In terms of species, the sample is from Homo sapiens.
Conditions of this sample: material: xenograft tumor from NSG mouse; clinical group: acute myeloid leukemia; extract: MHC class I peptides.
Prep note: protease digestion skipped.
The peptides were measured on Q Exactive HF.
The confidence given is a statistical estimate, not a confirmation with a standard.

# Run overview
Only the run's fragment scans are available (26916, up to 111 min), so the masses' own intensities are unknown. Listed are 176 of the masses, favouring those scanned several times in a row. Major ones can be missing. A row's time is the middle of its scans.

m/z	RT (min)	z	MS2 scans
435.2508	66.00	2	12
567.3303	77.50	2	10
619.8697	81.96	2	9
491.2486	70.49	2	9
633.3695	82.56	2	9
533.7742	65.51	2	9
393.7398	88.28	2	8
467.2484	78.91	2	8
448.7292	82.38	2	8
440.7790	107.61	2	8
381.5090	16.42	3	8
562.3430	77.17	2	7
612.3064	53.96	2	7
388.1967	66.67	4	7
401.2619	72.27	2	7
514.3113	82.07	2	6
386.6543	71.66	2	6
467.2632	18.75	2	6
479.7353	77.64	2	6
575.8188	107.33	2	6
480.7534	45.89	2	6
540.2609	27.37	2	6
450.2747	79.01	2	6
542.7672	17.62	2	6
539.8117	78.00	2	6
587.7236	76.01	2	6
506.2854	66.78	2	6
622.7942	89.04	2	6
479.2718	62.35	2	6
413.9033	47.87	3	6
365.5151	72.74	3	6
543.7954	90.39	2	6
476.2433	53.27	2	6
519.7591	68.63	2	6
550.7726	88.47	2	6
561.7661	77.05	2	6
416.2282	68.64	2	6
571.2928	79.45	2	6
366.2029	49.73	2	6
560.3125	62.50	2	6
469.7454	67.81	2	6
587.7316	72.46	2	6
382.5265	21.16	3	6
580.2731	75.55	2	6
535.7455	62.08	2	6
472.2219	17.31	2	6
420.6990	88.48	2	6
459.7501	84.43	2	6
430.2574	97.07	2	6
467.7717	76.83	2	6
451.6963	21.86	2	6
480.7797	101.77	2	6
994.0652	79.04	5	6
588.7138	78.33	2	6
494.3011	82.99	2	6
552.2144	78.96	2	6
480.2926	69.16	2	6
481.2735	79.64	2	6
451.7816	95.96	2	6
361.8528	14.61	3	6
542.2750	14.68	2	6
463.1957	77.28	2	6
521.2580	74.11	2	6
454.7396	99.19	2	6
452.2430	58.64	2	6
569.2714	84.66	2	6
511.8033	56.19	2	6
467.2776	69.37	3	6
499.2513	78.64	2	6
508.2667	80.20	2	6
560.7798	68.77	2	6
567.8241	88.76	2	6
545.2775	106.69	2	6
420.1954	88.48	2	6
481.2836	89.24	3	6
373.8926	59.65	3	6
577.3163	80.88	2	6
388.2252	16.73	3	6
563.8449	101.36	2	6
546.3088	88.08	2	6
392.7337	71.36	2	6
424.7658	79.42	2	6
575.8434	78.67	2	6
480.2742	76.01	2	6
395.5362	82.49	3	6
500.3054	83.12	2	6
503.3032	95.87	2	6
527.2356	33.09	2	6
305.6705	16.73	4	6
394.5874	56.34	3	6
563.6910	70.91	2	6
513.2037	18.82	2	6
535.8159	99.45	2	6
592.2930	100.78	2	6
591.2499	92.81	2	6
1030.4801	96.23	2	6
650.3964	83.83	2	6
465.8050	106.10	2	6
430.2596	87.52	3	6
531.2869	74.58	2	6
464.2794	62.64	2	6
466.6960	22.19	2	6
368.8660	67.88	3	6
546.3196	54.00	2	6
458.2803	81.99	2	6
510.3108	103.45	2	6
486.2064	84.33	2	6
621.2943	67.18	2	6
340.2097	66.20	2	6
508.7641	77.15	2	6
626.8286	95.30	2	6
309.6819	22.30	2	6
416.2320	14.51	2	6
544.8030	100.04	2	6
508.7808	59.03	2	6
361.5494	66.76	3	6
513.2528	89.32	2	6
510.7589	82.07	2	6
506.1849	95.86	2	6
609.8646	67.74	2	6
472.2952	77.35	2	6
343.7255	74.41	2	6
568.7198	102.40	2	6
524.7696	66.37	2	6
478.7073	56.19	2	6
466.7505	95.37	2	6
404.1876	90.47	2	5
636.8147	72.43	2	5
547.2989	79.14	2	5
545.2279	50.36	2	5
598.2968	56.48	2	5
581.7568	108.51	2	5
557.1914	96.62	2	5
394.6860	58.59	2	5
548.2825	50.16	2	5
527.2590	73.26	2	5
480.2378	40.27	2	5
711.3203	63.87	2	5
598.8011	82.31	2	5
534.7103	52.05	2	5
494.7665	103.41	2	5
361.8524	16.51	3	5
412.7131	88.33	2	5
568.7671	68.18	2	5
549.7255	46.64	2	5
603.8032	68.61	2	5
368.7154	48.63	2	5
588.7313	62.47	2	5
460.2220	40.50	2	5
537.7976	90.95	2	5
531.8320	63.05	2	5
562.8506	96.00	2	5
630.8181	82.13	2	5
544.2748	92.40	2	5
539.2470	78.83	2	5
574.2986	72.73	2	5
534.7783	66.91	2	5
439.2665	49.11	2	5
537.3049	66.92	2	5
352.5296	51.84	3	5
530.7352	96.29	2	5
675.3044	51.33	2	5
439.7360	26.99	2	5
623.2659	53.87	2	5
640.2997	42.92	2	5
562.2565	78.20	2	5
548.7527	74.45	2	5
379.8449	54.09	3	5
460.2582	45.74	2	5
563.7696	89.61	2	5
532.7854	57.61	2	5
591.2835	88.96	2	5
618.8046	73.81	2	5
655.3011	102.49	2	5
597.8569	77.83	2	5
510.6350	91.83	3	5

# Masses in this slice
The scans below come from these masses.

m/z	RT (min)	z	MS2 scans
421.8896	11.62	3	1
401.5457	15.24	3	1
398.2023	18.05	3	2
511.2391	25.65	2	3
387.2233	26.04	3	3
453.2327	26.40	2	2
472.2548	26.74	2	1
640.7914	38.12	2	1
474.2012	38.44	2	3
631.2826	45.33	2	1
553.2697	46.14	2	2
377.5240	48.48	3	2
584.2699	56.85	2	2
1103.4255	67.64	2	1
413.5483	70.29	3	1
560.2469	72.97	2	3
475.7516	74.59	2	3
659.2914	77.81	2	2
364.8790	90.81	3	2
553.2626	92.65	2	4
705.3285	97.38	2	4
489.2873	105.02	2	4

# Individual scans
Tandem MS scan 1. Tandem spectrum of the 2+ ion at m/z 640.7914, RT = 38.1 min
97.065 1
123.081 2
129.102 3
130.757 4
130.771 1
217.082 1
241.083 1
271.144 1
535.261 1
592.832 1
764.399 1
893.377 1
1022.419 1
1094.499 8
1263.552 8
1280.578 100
Proposed sequence: unknown

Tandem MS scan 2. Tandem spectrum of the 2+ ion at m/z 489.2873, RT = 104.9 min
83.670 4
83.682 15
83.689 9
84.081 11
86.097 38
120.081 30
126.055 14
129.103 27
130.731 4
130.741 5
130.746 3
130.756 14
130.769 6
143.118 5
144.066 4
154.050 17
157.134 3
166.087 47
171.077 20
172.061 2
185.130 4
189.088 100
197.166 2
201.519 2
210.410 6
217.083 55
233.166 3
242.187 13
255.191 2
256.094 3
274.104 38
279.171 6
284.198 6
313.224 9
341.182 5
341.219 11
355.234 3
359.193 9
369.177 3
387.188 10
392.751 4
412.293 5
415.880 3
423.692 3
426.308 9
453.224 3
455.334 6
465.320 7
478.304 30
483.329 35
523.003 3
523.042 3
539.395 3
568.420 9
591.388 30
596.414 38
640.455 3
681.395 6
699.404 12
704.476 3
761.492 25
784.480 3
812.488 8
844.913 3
Proposed sequence: SEGLIKALF, firm, 99%
Explained peaks: 166.087 (y1); 279.171 (y2); 478.304 (y4); 591.388 (y5); 704.476 (y6); 761.492 (y7); 217.083 (b2); 274.104 (b3); 387.188 (b4); 699.404 (b7); 812.488 (b8); 256.094 (b3-H2O); 369.177 (b4-H2O); 681.395 (b7-H2O); 189.088 (a2); 359.193 (a4); 157.134 (internal AL-CO); 185.130 (internal AL); 242.187 (internal IK); 284.198 (internal GLI); 313.224 (internal IKA); 412.293 (internal GLIK); 426.308 (internal LIKA); 84.081 (immonium K-NH3); 86.097 (immonium L/I); 120.081 (immonium F)

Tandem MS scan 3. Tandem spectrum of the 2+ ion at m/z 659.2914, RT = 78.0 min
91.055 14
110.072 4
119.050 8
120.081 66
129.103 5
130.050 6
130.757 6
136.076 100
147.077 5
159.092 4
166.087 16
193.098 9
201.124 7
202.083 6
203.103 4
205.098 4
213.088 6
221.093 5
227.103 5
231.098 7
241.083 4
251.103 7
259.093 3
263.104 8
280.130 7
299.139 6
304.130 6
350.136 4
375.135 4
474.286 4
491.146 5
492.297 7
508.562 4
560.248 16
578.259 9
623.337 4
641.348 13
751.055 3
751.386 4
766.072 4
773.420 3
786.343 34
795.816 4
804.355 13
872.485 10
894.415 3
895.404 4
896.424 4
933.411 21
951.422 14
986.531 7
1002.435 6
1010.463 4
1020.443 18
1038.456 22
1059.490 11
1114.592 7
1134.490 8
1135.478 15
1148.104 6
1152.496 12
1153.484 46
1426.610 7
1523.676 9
Proposed sequence: EEYRPEFSNF, firm, 99%
Explained peaks: 166.087 (y1); 280.130 (y2); 896.424 (y7); 1059.490 (y8); 259.093 (b2); 578.259 (b4); 804.355 (b6); 951.422 (b7); 1038.456 (b8); 1152.496 (b9); 263.104 (y2-NH3); 350.136 (y3-NH3); 241.083 (b2-H2O); 560.248 (b4-H2O); 786.343 (b6-H2O); 933.411 (b7-H2O); 1020.443 (b8-H2O); 1134.490 (b9-H2O); 1135.478 (b9-NH3); 231.098 (a2); 1010.463 (a8); 202.083 (internal SN); 227.103 (internal PE); 120.081 (immonium F); 136.076 (immonium Y)

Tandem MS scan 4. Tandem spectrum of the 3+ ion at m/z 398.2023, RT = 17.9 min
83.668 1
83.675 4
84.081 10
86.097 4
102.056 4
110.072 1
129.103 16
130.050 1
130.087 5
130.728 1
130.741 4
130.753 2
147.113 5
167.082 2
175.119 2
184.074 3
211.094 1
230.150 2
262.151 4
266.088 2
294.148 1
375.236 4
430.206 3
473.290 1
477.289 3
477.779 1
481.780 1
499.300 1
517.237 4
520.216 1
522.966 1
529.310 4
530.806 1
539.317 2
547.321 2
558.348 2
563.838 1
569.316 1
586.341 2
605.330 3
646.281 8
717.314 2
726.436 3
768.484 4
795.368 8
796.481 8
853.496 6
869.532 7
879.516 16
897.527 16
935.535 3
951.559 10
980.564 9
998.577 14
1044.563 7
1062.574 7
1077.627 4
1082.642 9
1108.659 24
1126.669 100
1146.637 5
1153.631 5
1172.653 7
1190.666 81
Proposed sequence: ARSDSEATISR, good, 90%
Explained peaks: 175.119 (y1); 262.151 (y2); 375.236 (y3); 547.321 (y5); 430.206 (b4); 517.237 (b5); 646.281 (b6); 717.314 (b7); 529.310 (y5-H2O); 86.097 (immonium L/I); 102.056 (immonium E)

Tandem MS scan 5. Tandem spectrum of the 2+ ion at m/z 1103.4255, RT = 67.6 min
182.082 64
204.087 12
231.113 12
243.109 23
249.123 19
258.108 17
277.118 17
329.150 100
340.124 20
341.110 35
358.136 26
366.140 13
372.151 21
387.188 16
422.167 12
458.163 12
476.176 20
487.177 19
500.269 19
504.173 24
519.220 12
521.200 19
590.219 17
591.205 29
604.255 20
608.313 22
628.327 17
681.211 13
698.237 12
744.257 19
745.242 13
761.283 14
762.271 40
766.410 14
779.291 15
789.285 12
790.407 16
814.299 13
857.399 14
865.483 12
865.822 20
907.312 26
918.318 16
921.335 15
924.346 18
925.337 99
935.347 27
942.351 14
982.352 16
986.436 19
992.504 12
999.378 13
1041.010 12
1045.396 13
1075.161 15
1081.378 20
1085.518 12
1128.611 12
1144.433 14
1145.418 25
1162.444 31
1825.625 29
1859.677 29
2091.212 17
Proposed sequence: not identified

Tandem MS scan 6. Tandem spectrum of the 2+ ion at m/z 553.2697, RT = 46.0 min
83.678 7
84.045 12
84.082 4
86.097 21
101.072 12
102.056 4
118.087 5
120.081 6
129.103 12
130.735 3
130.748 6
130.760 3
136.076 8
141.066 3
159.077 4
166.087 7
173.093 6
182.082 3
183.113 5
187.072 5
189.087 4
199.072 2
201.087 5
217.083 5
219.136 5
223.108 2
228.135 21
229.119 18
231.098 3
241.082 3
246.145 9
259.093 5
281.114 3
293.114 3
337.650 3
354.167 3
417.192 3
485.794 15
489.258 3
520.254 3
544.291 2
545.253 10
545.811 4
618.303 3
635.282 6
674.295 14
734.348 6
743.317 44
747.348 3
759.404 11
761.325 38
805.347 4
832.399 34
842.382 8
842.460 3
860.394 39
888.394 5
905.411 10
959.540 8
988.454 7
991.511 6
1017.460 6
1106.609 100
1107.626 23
Proposed sequence: REMQESVQV, firm, 99%
Explained peaks: 118.087 (y1); 246.145 (y2); 417.192 (b3); 545.253 (b4); 674.295 (b5); 337.650 (b5++); 761.325 (b6); 860.394 (b7); 988.454 (b8); 228.135 (y2-H2O); 229.119 (y2-NH3); 743.317 (b6-H2O); 842.382 (b7-H2O); 832.399 (a7); 84.045 (immonium E-H2O); 101.072 (immonium Q); 102.056 (immonium E)

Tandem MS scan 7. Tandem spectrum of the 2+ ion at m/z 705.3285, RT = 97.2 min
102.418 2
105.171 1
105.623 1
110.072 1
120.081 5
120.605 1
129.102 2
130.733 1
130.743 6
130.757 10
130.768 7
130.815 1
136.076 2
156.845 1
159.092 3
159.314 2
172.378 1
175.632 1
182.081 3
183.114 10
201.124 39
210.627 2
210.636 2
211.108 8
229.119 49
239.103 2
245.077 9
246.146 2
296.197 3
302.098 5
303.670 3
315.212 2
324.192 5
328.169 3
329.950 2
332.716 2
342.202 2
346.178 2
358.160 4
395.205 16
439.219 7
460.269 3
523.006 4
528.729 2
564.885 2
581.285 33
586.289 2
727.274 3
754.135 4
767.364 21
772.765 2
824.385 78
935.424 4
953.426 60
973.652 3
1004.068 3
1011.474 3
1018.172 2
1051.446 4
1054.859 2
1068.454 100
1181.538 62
Proposed sequence: EVIDEGWWRGY, firm, 99%
Explained peaks: 182.081 (y1); 239.103 (y2); 395.205 (y3); 581.285 (y4); 767.364 (y5); 824.385 (y6); 953.426 (y7); 1068.454 (y8); 1181.538 (y9); 229.119 (b2); 342.202 (b3); 935.424 (y7-H2O); 211.108 (b2-H2O); 324.192 (b3-H2O); 439.219 (b4-H2O); 201.124 (a2); 245.077 (internal DE); 302.098 (internal DEG); 358.160 (internal IDE); 586.289 (internal GWWR); 136.076 (immonium Y); 159.092 (immonium W)

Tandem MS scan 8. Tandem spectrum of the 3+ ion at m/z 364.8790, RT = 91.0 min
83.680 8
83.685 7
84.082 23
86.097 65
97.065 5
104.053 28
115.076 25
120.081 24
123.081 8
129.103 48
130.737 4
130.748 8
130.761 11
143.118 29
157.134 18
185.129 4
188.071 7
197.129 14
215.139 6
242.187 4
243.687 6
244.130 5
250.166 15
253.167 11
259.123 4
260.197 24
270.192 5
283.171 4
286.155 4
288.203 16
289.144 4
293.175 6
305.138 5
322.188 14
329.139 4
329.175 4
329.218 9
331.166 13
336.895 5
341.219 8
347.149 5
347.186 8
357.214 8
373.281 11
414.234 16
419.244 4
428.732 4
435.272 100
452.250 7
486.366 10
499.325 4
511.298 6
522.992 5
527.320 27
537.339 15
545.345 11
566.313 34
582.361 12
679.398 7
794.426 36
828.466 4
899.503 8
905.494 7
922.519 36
Proposed sequence: AVKDLMLRF, firm, 99%
Explained peaks: 322.188 (y2); 435.272 (y3); 566.313 (y4); 679.398 (y5); 794.426 (y6); 922.519 (y7); 511.298 (y8++); 414.234 (b4); 527.320 (b5); 905.494 (y7-NH3); 143.118 (a2); 499.325 (a5); 244.130 (internal KD); 270.192 (internal LR); 357.214 (internal KDL); 84.082 (immonium K-NH3); 86.097 (immonium L/I); 104.053 (immonium M); 120.081 (immonium F)

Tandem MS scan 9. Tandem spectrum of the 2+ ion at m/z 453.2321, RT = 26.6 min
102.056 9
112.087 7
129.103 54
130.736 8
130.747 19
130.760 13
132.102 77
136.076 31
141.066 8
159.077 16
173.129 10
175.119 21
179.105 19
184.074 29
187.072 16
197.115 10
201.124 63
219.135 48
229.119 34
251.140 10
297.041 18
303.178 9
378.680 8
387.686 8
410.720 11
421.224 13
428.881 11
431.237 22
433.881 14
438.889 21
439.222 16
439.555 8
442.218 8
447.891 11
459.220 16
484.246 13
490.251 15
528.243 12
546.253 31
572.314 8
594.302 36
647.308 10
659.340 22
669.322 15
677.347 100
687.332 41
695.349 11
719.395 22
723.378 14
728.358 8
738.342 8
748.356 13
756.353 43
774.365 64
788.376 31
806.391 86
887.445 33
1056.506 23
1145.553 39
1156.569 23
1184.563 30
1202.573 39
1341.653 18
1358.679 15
Proposed sequence: VEKGTGDSL, firm, 98%
Explained peaks: 132.102 (y1); 219.135 (y2); 677.347 (y7); 806.391 (y8); 229.119 (b2); 687.332 (b7); 774.365 (b8); 387.686 (b8++); 659.340 (y7-H2O); 788.376 (y8-H2O); 669.322 (b7-H2O); 756.353 (b8-H2O); 378.680 (b8-H2O++); 201.124 (a2); 141.066 (internal GT-H2O); 159.077 (internal GT); 102.056 (immonium E)
Likely also present: GRMRYTYQQR, 3+, precursor 453.56. Ions: 175.119 (y1); 303.178 (y2); 431.237 (y3); 594.302 (y4); 695.349 (y5); 1056.506 (b8); 1145.553 (y8); 1184.563 (b9)

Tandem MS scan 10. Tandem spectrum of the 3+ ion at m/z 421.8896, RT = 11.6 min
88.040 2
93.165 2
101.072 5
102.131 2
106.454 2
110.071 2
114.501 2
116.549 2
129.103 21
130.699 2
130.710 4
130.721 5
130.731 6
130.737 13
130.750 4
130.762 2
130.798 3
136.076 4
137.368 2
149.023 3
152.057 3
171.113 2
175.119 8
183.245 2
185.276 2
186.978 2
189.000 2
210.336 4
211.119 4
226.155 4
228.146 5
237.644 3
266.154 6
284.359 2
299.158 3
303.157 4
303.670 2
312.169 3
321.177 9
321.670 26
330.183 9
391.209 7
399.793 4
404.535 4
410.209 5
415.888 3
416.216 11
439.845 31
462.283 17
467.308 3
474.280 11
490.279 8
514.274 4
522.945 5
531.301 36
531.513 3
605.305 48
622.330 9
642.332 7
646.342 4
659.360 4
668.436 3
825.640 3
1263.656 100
Proposed sequence: ARYVDQGGNKR, firm, 99%
Explained peaks: 175.119 (y1); 474.280 (y4); 237.644 (y4++); 531.301 (y5); 266.154 (y5++); 659.360 (y6); 330.183 (y6++); 228.146 (b2); 391.209 (b3); 490.279 (b4); 605.305 (b5); 303.157 (b5++); 514.274 (y5-NH3); 642.332 (y6-NH3); 321.670 (y6-NH3++); 211.119 (b2-NH3); 462.283 (a4); 415.888 (precursor-H2O+++); 416.216 (precursor-NH3+++); 1263.656 (precursor); 88.040 (immonium D); 101.072 (immonium Q); 136.076 (immonium Y)

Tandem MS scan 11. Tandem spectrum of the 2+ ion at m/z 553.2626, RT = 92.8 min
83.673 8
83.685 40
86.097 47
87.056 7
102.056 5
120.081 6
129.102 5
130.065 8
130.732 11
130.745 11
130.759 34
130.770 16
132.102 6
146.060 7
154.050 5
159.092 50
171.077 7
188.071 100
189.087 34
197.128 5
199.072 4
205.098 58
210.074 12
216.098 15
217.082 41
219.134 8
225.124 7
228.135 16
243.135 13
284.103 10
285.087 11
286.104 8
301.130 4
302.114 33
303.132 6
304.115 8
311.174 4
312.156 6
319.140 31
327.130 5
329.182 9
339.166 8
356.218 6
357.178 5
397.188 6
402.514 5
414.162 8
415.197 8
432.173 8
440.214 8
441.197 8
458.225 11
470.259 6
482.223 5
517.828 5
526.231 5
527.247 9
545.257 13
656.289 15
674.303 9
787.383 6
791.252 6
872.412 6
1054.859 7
Proposed sequence: SESQLELNW, firm, 99%
Explained peaks: 205.098 (y1); 319.140 (y2); 217.082 (b2); 304.115 (b3); 432.173 (b4); 545.257 (b5); 674.303 (b6); 787.383 (b7); 301.130 (y2-H2O); 302.114 (y2-NH3); 415.197 (y3-NH3); 872.412 (y7-NH3); 199.072 (b2-H2O); 286.104 (b3-H2O); 414.162 (b4-H2O); 527.247 (b5-H2O); 656.289 (b6-H2O); 189.087 (a2); 216.098 (internal SQ); 225.124 (internal LE-H2O); 228.135 (internal LN); 243.135 (internal LE); 311.174 (internal SQL-H2O); 329.182 (internal SQL); 339.166 (internal ELN-H2O); 356.218 (internal LEL); 357.178 (internal ELN); 458.225 (internal ESQL); 470.259 (internal LELN); 86.097 (immonium L/I); 87.056 (immonium N); 102.056 (immonium E); 159.092 (immonium W)

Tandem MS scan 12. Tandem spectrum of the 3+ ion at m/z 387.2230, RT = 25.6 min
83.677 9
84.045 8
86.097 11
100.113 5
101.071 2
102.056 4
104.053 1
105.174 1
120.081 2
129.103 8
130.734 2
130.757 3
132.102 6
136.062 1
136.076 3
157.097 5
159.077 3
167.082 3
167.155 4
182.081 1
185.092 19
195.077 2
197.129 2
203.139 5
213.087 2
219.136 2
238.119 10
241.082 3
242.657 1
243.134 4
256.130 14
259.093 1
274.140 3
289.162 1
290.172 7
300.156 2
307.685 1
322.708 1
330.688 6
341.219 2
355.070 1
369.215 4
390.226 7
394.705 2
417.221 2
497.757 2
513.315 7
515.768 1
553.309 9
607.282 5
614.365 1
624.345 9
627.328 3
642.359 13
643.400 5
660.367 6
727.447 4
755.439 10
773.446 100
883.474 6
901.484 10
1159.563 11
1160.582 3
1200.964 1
Proposed sequence: unassigned

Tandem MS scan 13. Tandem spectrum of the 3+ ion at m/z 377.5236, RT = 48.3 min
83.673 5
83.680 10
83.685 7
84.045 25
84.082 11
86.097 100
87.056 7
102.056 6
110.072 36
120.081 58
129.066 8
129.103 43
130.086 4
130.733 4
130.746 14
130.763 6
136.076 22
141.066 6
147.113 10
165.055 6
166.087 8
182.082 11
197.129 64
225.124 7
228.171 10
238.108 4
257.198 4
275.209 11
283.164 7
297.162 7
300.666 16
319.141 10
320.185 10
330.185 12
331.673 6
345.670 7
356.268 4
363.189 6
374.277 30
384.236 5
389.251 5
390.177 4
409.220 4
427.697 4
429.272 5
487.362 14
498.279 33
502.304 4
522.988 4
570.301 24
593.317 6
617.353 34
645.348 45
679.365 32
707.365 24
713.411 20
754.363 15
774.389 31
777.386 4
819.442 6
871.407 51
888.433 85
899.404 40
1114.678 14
Proposed sequence: ELNDRLAHY, firm, 99%
Explained peaks: 182.082 (y1); 319.141 (y2); 390.177 (y3); 330.185 (y5++); 774.389 (y6); 888.433 (y7); 871.407 (y7-NH3); 225.124 (b2-H2O); 102.056 (a1); 84.045 (immonium E-H2O); 86.097 (immonium L/I); 87.056 (immonium N); 110.072 (immonium H); 136.076 (immonium Y)
Likely also present: GRIGNFIVKK, 3+, precursor 377.90. Ions: 147.113 (y1); 275.209 (y2); 374.277 (y3); 384.236 (b4); 487.362 (y4); 498.279 (b5); 645.348 (b6)

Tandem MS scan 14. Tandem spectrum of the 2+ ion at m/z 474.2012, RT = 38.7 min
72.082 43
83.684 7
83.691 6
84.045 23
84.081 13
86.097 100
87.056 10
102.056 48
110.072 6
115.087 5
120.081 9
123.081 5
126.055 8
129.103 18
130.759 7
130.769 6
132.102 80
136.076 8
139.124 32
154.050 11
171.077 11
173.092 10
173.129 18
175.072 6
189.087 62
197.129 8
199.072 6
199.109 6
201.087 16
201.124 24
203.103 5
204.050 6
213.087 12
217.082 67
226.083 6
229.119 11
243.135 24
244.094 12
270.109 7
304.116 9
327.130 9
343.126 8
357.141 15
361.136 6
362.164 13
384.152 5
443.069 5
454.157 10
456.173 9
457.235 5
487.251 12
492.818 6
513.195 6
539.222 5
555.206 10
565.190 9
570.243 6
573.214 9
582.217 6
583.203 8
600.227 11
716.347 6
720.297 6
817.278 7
Proposed sequence: SESGPDNEL, firm, 99%
Explained peaks: 132.102 (y1); 217.082 (b2); 304.116 (b3); 361.136 (b4); 573.214 (b6); 243.135 (y2-H2O); 570.243 (y5-NH3); 199.072 (b2-H2O); 343.126 (b4-H2O); 555.206 (b6-H2O); 189.087 (a2); 213.087 (internal PD); 226.083 (internal NE-H2O); 244.094 (internal NE); 270.109 (internal GPD); 327.130 (internal PDN); 357.141 (internal SGPD); 384.152 (internal GPDN); 456.173 (internal PDNE); 84.045 (immonium E-H2O); 86.097 (immonium L/I); 87.056 (immonium N); 102.056 (immonium E)

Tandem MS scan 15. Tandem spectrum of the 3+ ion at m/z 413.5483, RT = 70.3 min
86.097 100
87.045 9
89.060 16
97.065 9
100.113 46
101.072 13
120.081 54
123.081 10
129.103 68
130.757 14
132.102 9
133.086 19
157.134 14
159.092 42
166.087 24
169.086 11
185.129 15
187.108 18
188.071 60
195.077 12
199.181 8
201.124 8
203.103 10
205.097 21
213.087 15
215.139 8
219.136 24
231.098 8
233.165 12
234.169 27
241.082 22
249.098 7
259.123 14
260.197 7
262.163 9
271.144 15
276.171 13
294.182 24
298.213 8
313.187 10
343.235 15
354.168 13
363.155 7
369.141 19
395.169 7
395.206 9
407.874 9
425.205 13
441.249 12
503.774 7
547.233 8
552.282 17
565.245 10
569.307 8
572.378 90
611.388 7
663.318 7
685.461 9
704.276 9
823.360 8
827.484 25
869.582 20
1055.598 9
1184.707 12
Proposed sequence: KELLFHHEW, tentative, 60%
Explained peaks: 205.097 (y1); 343.235 (a3); 407.874 (precursor-NH3+++); 86.097 (immonium L/I); 120.081 (immonium F); 159.092 (immonium W)

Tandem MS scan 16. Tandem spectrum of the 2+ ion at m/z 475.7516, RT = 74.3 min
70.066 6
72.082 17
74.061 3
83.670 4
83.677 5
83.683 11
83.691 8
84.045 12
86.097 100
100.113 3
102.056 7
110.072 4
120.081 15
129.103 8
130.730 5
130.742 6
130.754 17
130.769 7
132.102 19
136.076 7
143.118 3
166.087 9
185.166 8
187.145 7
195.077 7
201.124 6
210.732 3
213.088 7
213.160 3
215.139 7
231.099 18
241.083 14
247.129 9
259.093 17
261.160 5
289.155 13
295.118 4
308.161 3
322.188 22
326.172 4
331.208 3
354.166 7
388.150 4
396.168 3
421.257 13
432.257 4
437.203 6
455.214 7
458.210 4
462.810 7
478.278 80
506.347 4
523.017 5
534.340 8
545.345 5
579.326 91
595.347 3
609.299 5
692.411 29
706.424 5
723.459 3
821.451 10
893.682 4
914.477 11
Proposed sequence: EELTGVRF, firm, 99%
Explained peaks: 166.087 (y1); 322.188 (y2); 421.257 (y3); 478.278 (y4); 579.326 (y5); 692.411 (y6); 821.451 (y7); 259.093 (b2); 241.083 (b2-H2O); 354.166 (b3-H2O); 455.214 (b4-H2O); 102.056 (a1); 231.099 (a2); 187.145 (internal LT-CO); 215.139 (internal LT); 72.082 (immonium V); 74.061 (immonium T); 84.045 (immonium E-H2O); 86.097 (immonium L/I); 120.081 (immonium F)

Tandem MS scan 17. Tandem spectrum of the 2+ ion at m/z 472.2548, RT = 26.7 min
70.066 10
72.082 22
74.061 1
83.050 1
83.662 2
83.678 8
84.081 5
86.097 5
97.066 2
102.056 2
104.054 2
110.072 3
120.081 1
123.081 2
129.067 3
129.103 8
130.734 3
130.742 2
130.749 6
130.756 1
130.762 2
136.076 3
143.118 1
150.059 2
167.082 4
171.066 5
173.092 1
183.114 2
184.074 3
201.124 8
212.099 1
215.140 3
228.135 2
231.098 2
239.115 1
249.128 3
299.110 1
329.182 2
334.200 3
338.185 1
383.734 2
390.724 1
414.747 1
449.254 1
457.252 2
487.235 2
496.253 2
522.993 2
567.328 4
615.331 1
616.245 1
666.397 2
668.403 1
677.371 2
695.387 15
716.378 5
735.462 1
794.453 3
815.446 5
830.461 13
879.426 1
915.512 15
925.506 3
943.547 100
Proposed sequence: GAVTKTHVM, firm, 99%
Explained peaks: 150.059 (y1); 249.128 (y2); 487.235 (y4); 615.331 (y5); 716.378 (y6); 815.446 (y7); 129.067 (b2); 228.135 (b3); 329.182 (b4); 695.387 (b7); 794.453 (b8); 677.371 (b7-H2O); 338.185 (internal THV); 72.082 (immonium V); 74.061 (immonium T); 84.081 (immonium K-NH3); 104.054 (immonium M); 110.072 (immonium H)

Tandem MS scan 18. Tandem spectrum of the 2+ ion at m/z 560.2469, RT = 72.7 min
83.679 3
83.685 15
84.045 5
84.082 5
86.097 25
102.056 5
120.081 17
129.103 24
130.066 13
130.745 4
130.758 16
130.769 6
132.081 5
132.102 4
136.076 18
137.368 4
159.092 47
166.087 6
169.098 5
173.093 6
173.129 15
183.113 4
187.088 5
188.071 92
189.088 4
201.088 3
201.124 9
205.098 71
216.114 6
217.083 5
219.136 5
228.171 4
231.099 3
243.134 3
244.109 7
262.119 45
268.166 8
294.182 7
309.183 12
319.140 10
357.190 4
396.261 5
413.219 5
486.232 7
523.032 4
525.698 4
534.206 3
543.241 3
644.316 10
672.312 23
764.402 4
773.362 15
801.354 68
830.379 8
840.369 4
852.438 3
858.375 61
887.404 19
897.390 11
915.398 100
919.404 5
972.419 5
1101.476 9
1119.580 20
Proposed sequence: AEREWEGGW, firm, 99%
Explained peaks: 205.098 (y1); 262.119 (y2); 319.140 (y3); 919.404 (y7); 201.088 (b2); 357.190 (b3); 486.232 (b4); 672.312 (b5); 801.354 (b6); 858.375 (b7); 915.398 (b8); 187.088 (y1-H2O); 244.109 (y2-H2O); 840.369 (b7-H2O); 897.390 (b8-H2O); 173.093 (a2); 644.316 (a5); 773.362 (a6); 830.379 (a7); 887.404 (a8); 84.045 (immonium E-H2O); 102.056 (immonium E); 159.092 (immonium W)

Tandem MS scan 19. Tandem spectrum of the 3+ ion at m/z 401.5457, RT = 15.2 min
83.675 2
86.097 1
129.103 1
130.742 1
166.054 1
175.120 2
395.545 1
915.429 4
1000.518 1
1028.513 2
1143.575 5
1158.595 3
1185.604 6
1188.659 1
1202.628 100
Proposed sequence: RRTEEENLR, good, 90%
Explained peaks: 175.120 (y1); 915.429 (b7); 1028.513 (b8); 1000.518 (a8); 395.545 (precursor-H2O+++); 1202.628 (precursor); 86.097 (immonium L/I)

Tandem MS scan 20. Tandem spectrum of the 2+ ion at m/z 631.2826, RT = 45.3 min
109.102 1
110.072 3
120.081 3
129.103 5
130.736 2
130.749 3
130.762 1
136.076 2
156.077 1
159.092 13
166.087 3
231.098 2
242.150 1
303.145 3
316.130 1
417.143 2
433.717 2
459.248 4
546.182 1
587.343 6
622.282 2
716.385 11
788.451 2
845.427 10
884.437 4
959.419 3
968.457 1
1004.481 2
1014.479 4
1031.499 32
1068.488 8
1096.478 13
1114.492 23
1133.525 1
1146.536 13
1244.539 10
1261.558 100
Proposed sequence: DDWEEKRHF, firm, 99%
Explained peaks: 166.087 (y1); 303.145 (y2); 459.248 (y3); 587.343 (y4); 716.385 (y5); 845.427 (y6); 1031.499 (y7); 1146.536 (y8); 417.143 (b3); 546.182 (b4); 959.419 (b7); 1096.478 (b8); 1014.479 (y7-NH3); 1068.488 (a8); 622.282 (precursor-H2O++); 1261.558 (precursor); 316.130 (internal WE); 110.072 (immonium H); 120.081 (immonium F); 159.092 (immonium W)

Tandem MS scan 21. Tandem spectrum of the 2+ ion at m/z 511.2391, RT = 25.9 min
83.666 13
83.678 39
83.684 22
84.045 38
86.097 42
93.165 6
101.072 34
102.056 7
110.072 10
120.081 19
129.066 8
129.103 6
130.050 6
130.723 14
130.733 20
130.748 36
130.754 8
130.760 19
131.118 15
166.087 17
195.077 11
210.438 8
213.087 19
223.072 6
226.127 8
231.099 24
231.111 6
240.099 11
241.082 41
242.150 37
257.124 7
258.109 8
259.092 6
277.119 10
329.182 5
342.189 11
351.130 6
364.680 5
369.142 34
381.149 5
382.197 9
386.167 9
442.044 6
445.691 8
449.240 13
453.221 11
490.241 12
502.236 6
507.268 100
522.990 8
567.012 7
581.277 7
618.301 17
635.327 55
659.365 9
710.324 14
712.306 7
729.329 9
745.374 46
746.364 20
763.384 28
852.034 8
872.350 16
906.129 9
Proposed sequence: EEQQGRQF, good, 90%
Explained peaks: 166.087 (y1); 507.268 (y4); 635.327 (y5); 763.384 (y6); 382.197 (y6++); 259.092 (b2); 277.119 (y2-NH3); 490.241 (y4-NH3); 618.301 (y5-NH3); 746.364 (y6-NH3); 241.082 (b2-H2O); 369.142 (b3-H2O); 710.324 (b6-H2O); 102.056 (a1); 231.099 (a2); 502.236 (precursor-H2O++); 342.189 (internal QGR); 386.167 (internal EQQ); 84.045 (immonium E-H2O); 101.072 (immonium Q); 120.081 (immonium F)

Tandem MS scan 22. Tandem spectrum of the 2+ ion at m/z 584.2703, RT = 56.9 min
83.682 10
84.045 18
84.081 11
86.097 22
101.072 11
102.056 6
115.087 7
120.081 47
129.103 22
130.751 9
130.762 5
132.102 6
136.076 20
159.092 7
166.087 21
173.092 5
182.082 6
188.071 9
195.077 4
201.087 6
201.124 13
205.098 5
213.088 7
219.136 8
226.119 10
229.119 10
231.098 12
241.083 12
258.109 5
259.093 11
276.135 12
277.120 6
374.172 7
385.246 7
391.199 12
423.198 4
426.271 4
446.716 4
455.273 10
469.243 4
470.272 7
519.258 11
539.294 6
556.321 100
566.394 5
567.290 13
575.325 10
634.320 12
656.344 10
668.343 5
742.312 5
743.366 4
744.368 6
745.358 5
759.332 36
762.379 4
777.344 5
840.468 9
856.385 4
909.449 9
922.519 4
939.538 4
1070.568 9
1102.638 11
Proposed sequence: EEFQKDPQF, firm, 99%
Explained peaks: 166.087 (y1); 391.199 (y3); 634.320 (y5); 762.379 (y6); 909.449 (y7); 259.093 (b2); 777.344 (b6); 276.135 (y2-H2O); 277.120 (y2-NH3); 374.172 (y3-NH3); 744.368 (y6-H2O); 745.358 (y6-NH3); 446.716 (y7-NH3++); 241.083 (b2-H2O); 759.332 (b6-H2O); 856.385 (b7-H2O); 102.056 (a1); 231.098 (a2); 469.243 (internal QKDP); 519.258 (internal FQKD); 84.045 (immonium E-H2O); 84.081 (immonium K-NH3); 101.072 (immonium Q); 120.081 (immonium F)

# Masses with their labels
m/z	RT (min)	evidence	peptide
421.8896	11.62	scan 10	ARYVDQGGNKR
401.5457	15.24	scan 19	RRTEEENLR
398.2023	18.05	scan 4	ARSDSEATISR
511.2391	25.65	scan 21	EEQQGRQF
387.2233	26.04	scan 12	not assigned
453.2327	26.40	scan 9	VEKGTGDSL
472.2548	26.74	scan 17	GAVTKTHVM
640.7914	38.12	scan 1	not assigned
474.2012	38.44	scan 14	SESGPDNEL
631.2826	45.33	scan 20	DDWEEKRHF
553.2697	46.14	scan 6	REMQESVQV
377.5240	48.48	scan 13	ELNDRLAHY
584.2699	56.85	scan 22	EEFQKDPQF
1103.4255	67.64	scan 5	not assigned
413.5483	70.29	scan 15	KELLFHHEW (uncertain)
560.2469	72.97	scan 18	AEREWEGGW
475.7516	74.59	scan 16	EELTGVRF
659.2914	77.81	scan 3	EEYRPEFSNF
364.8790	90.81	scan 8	AVKDLMLRF
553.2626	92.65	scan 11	SESQLELNW
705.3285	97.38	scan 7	EVIDEGWWRGY
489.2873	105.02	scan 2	SEGLIKALF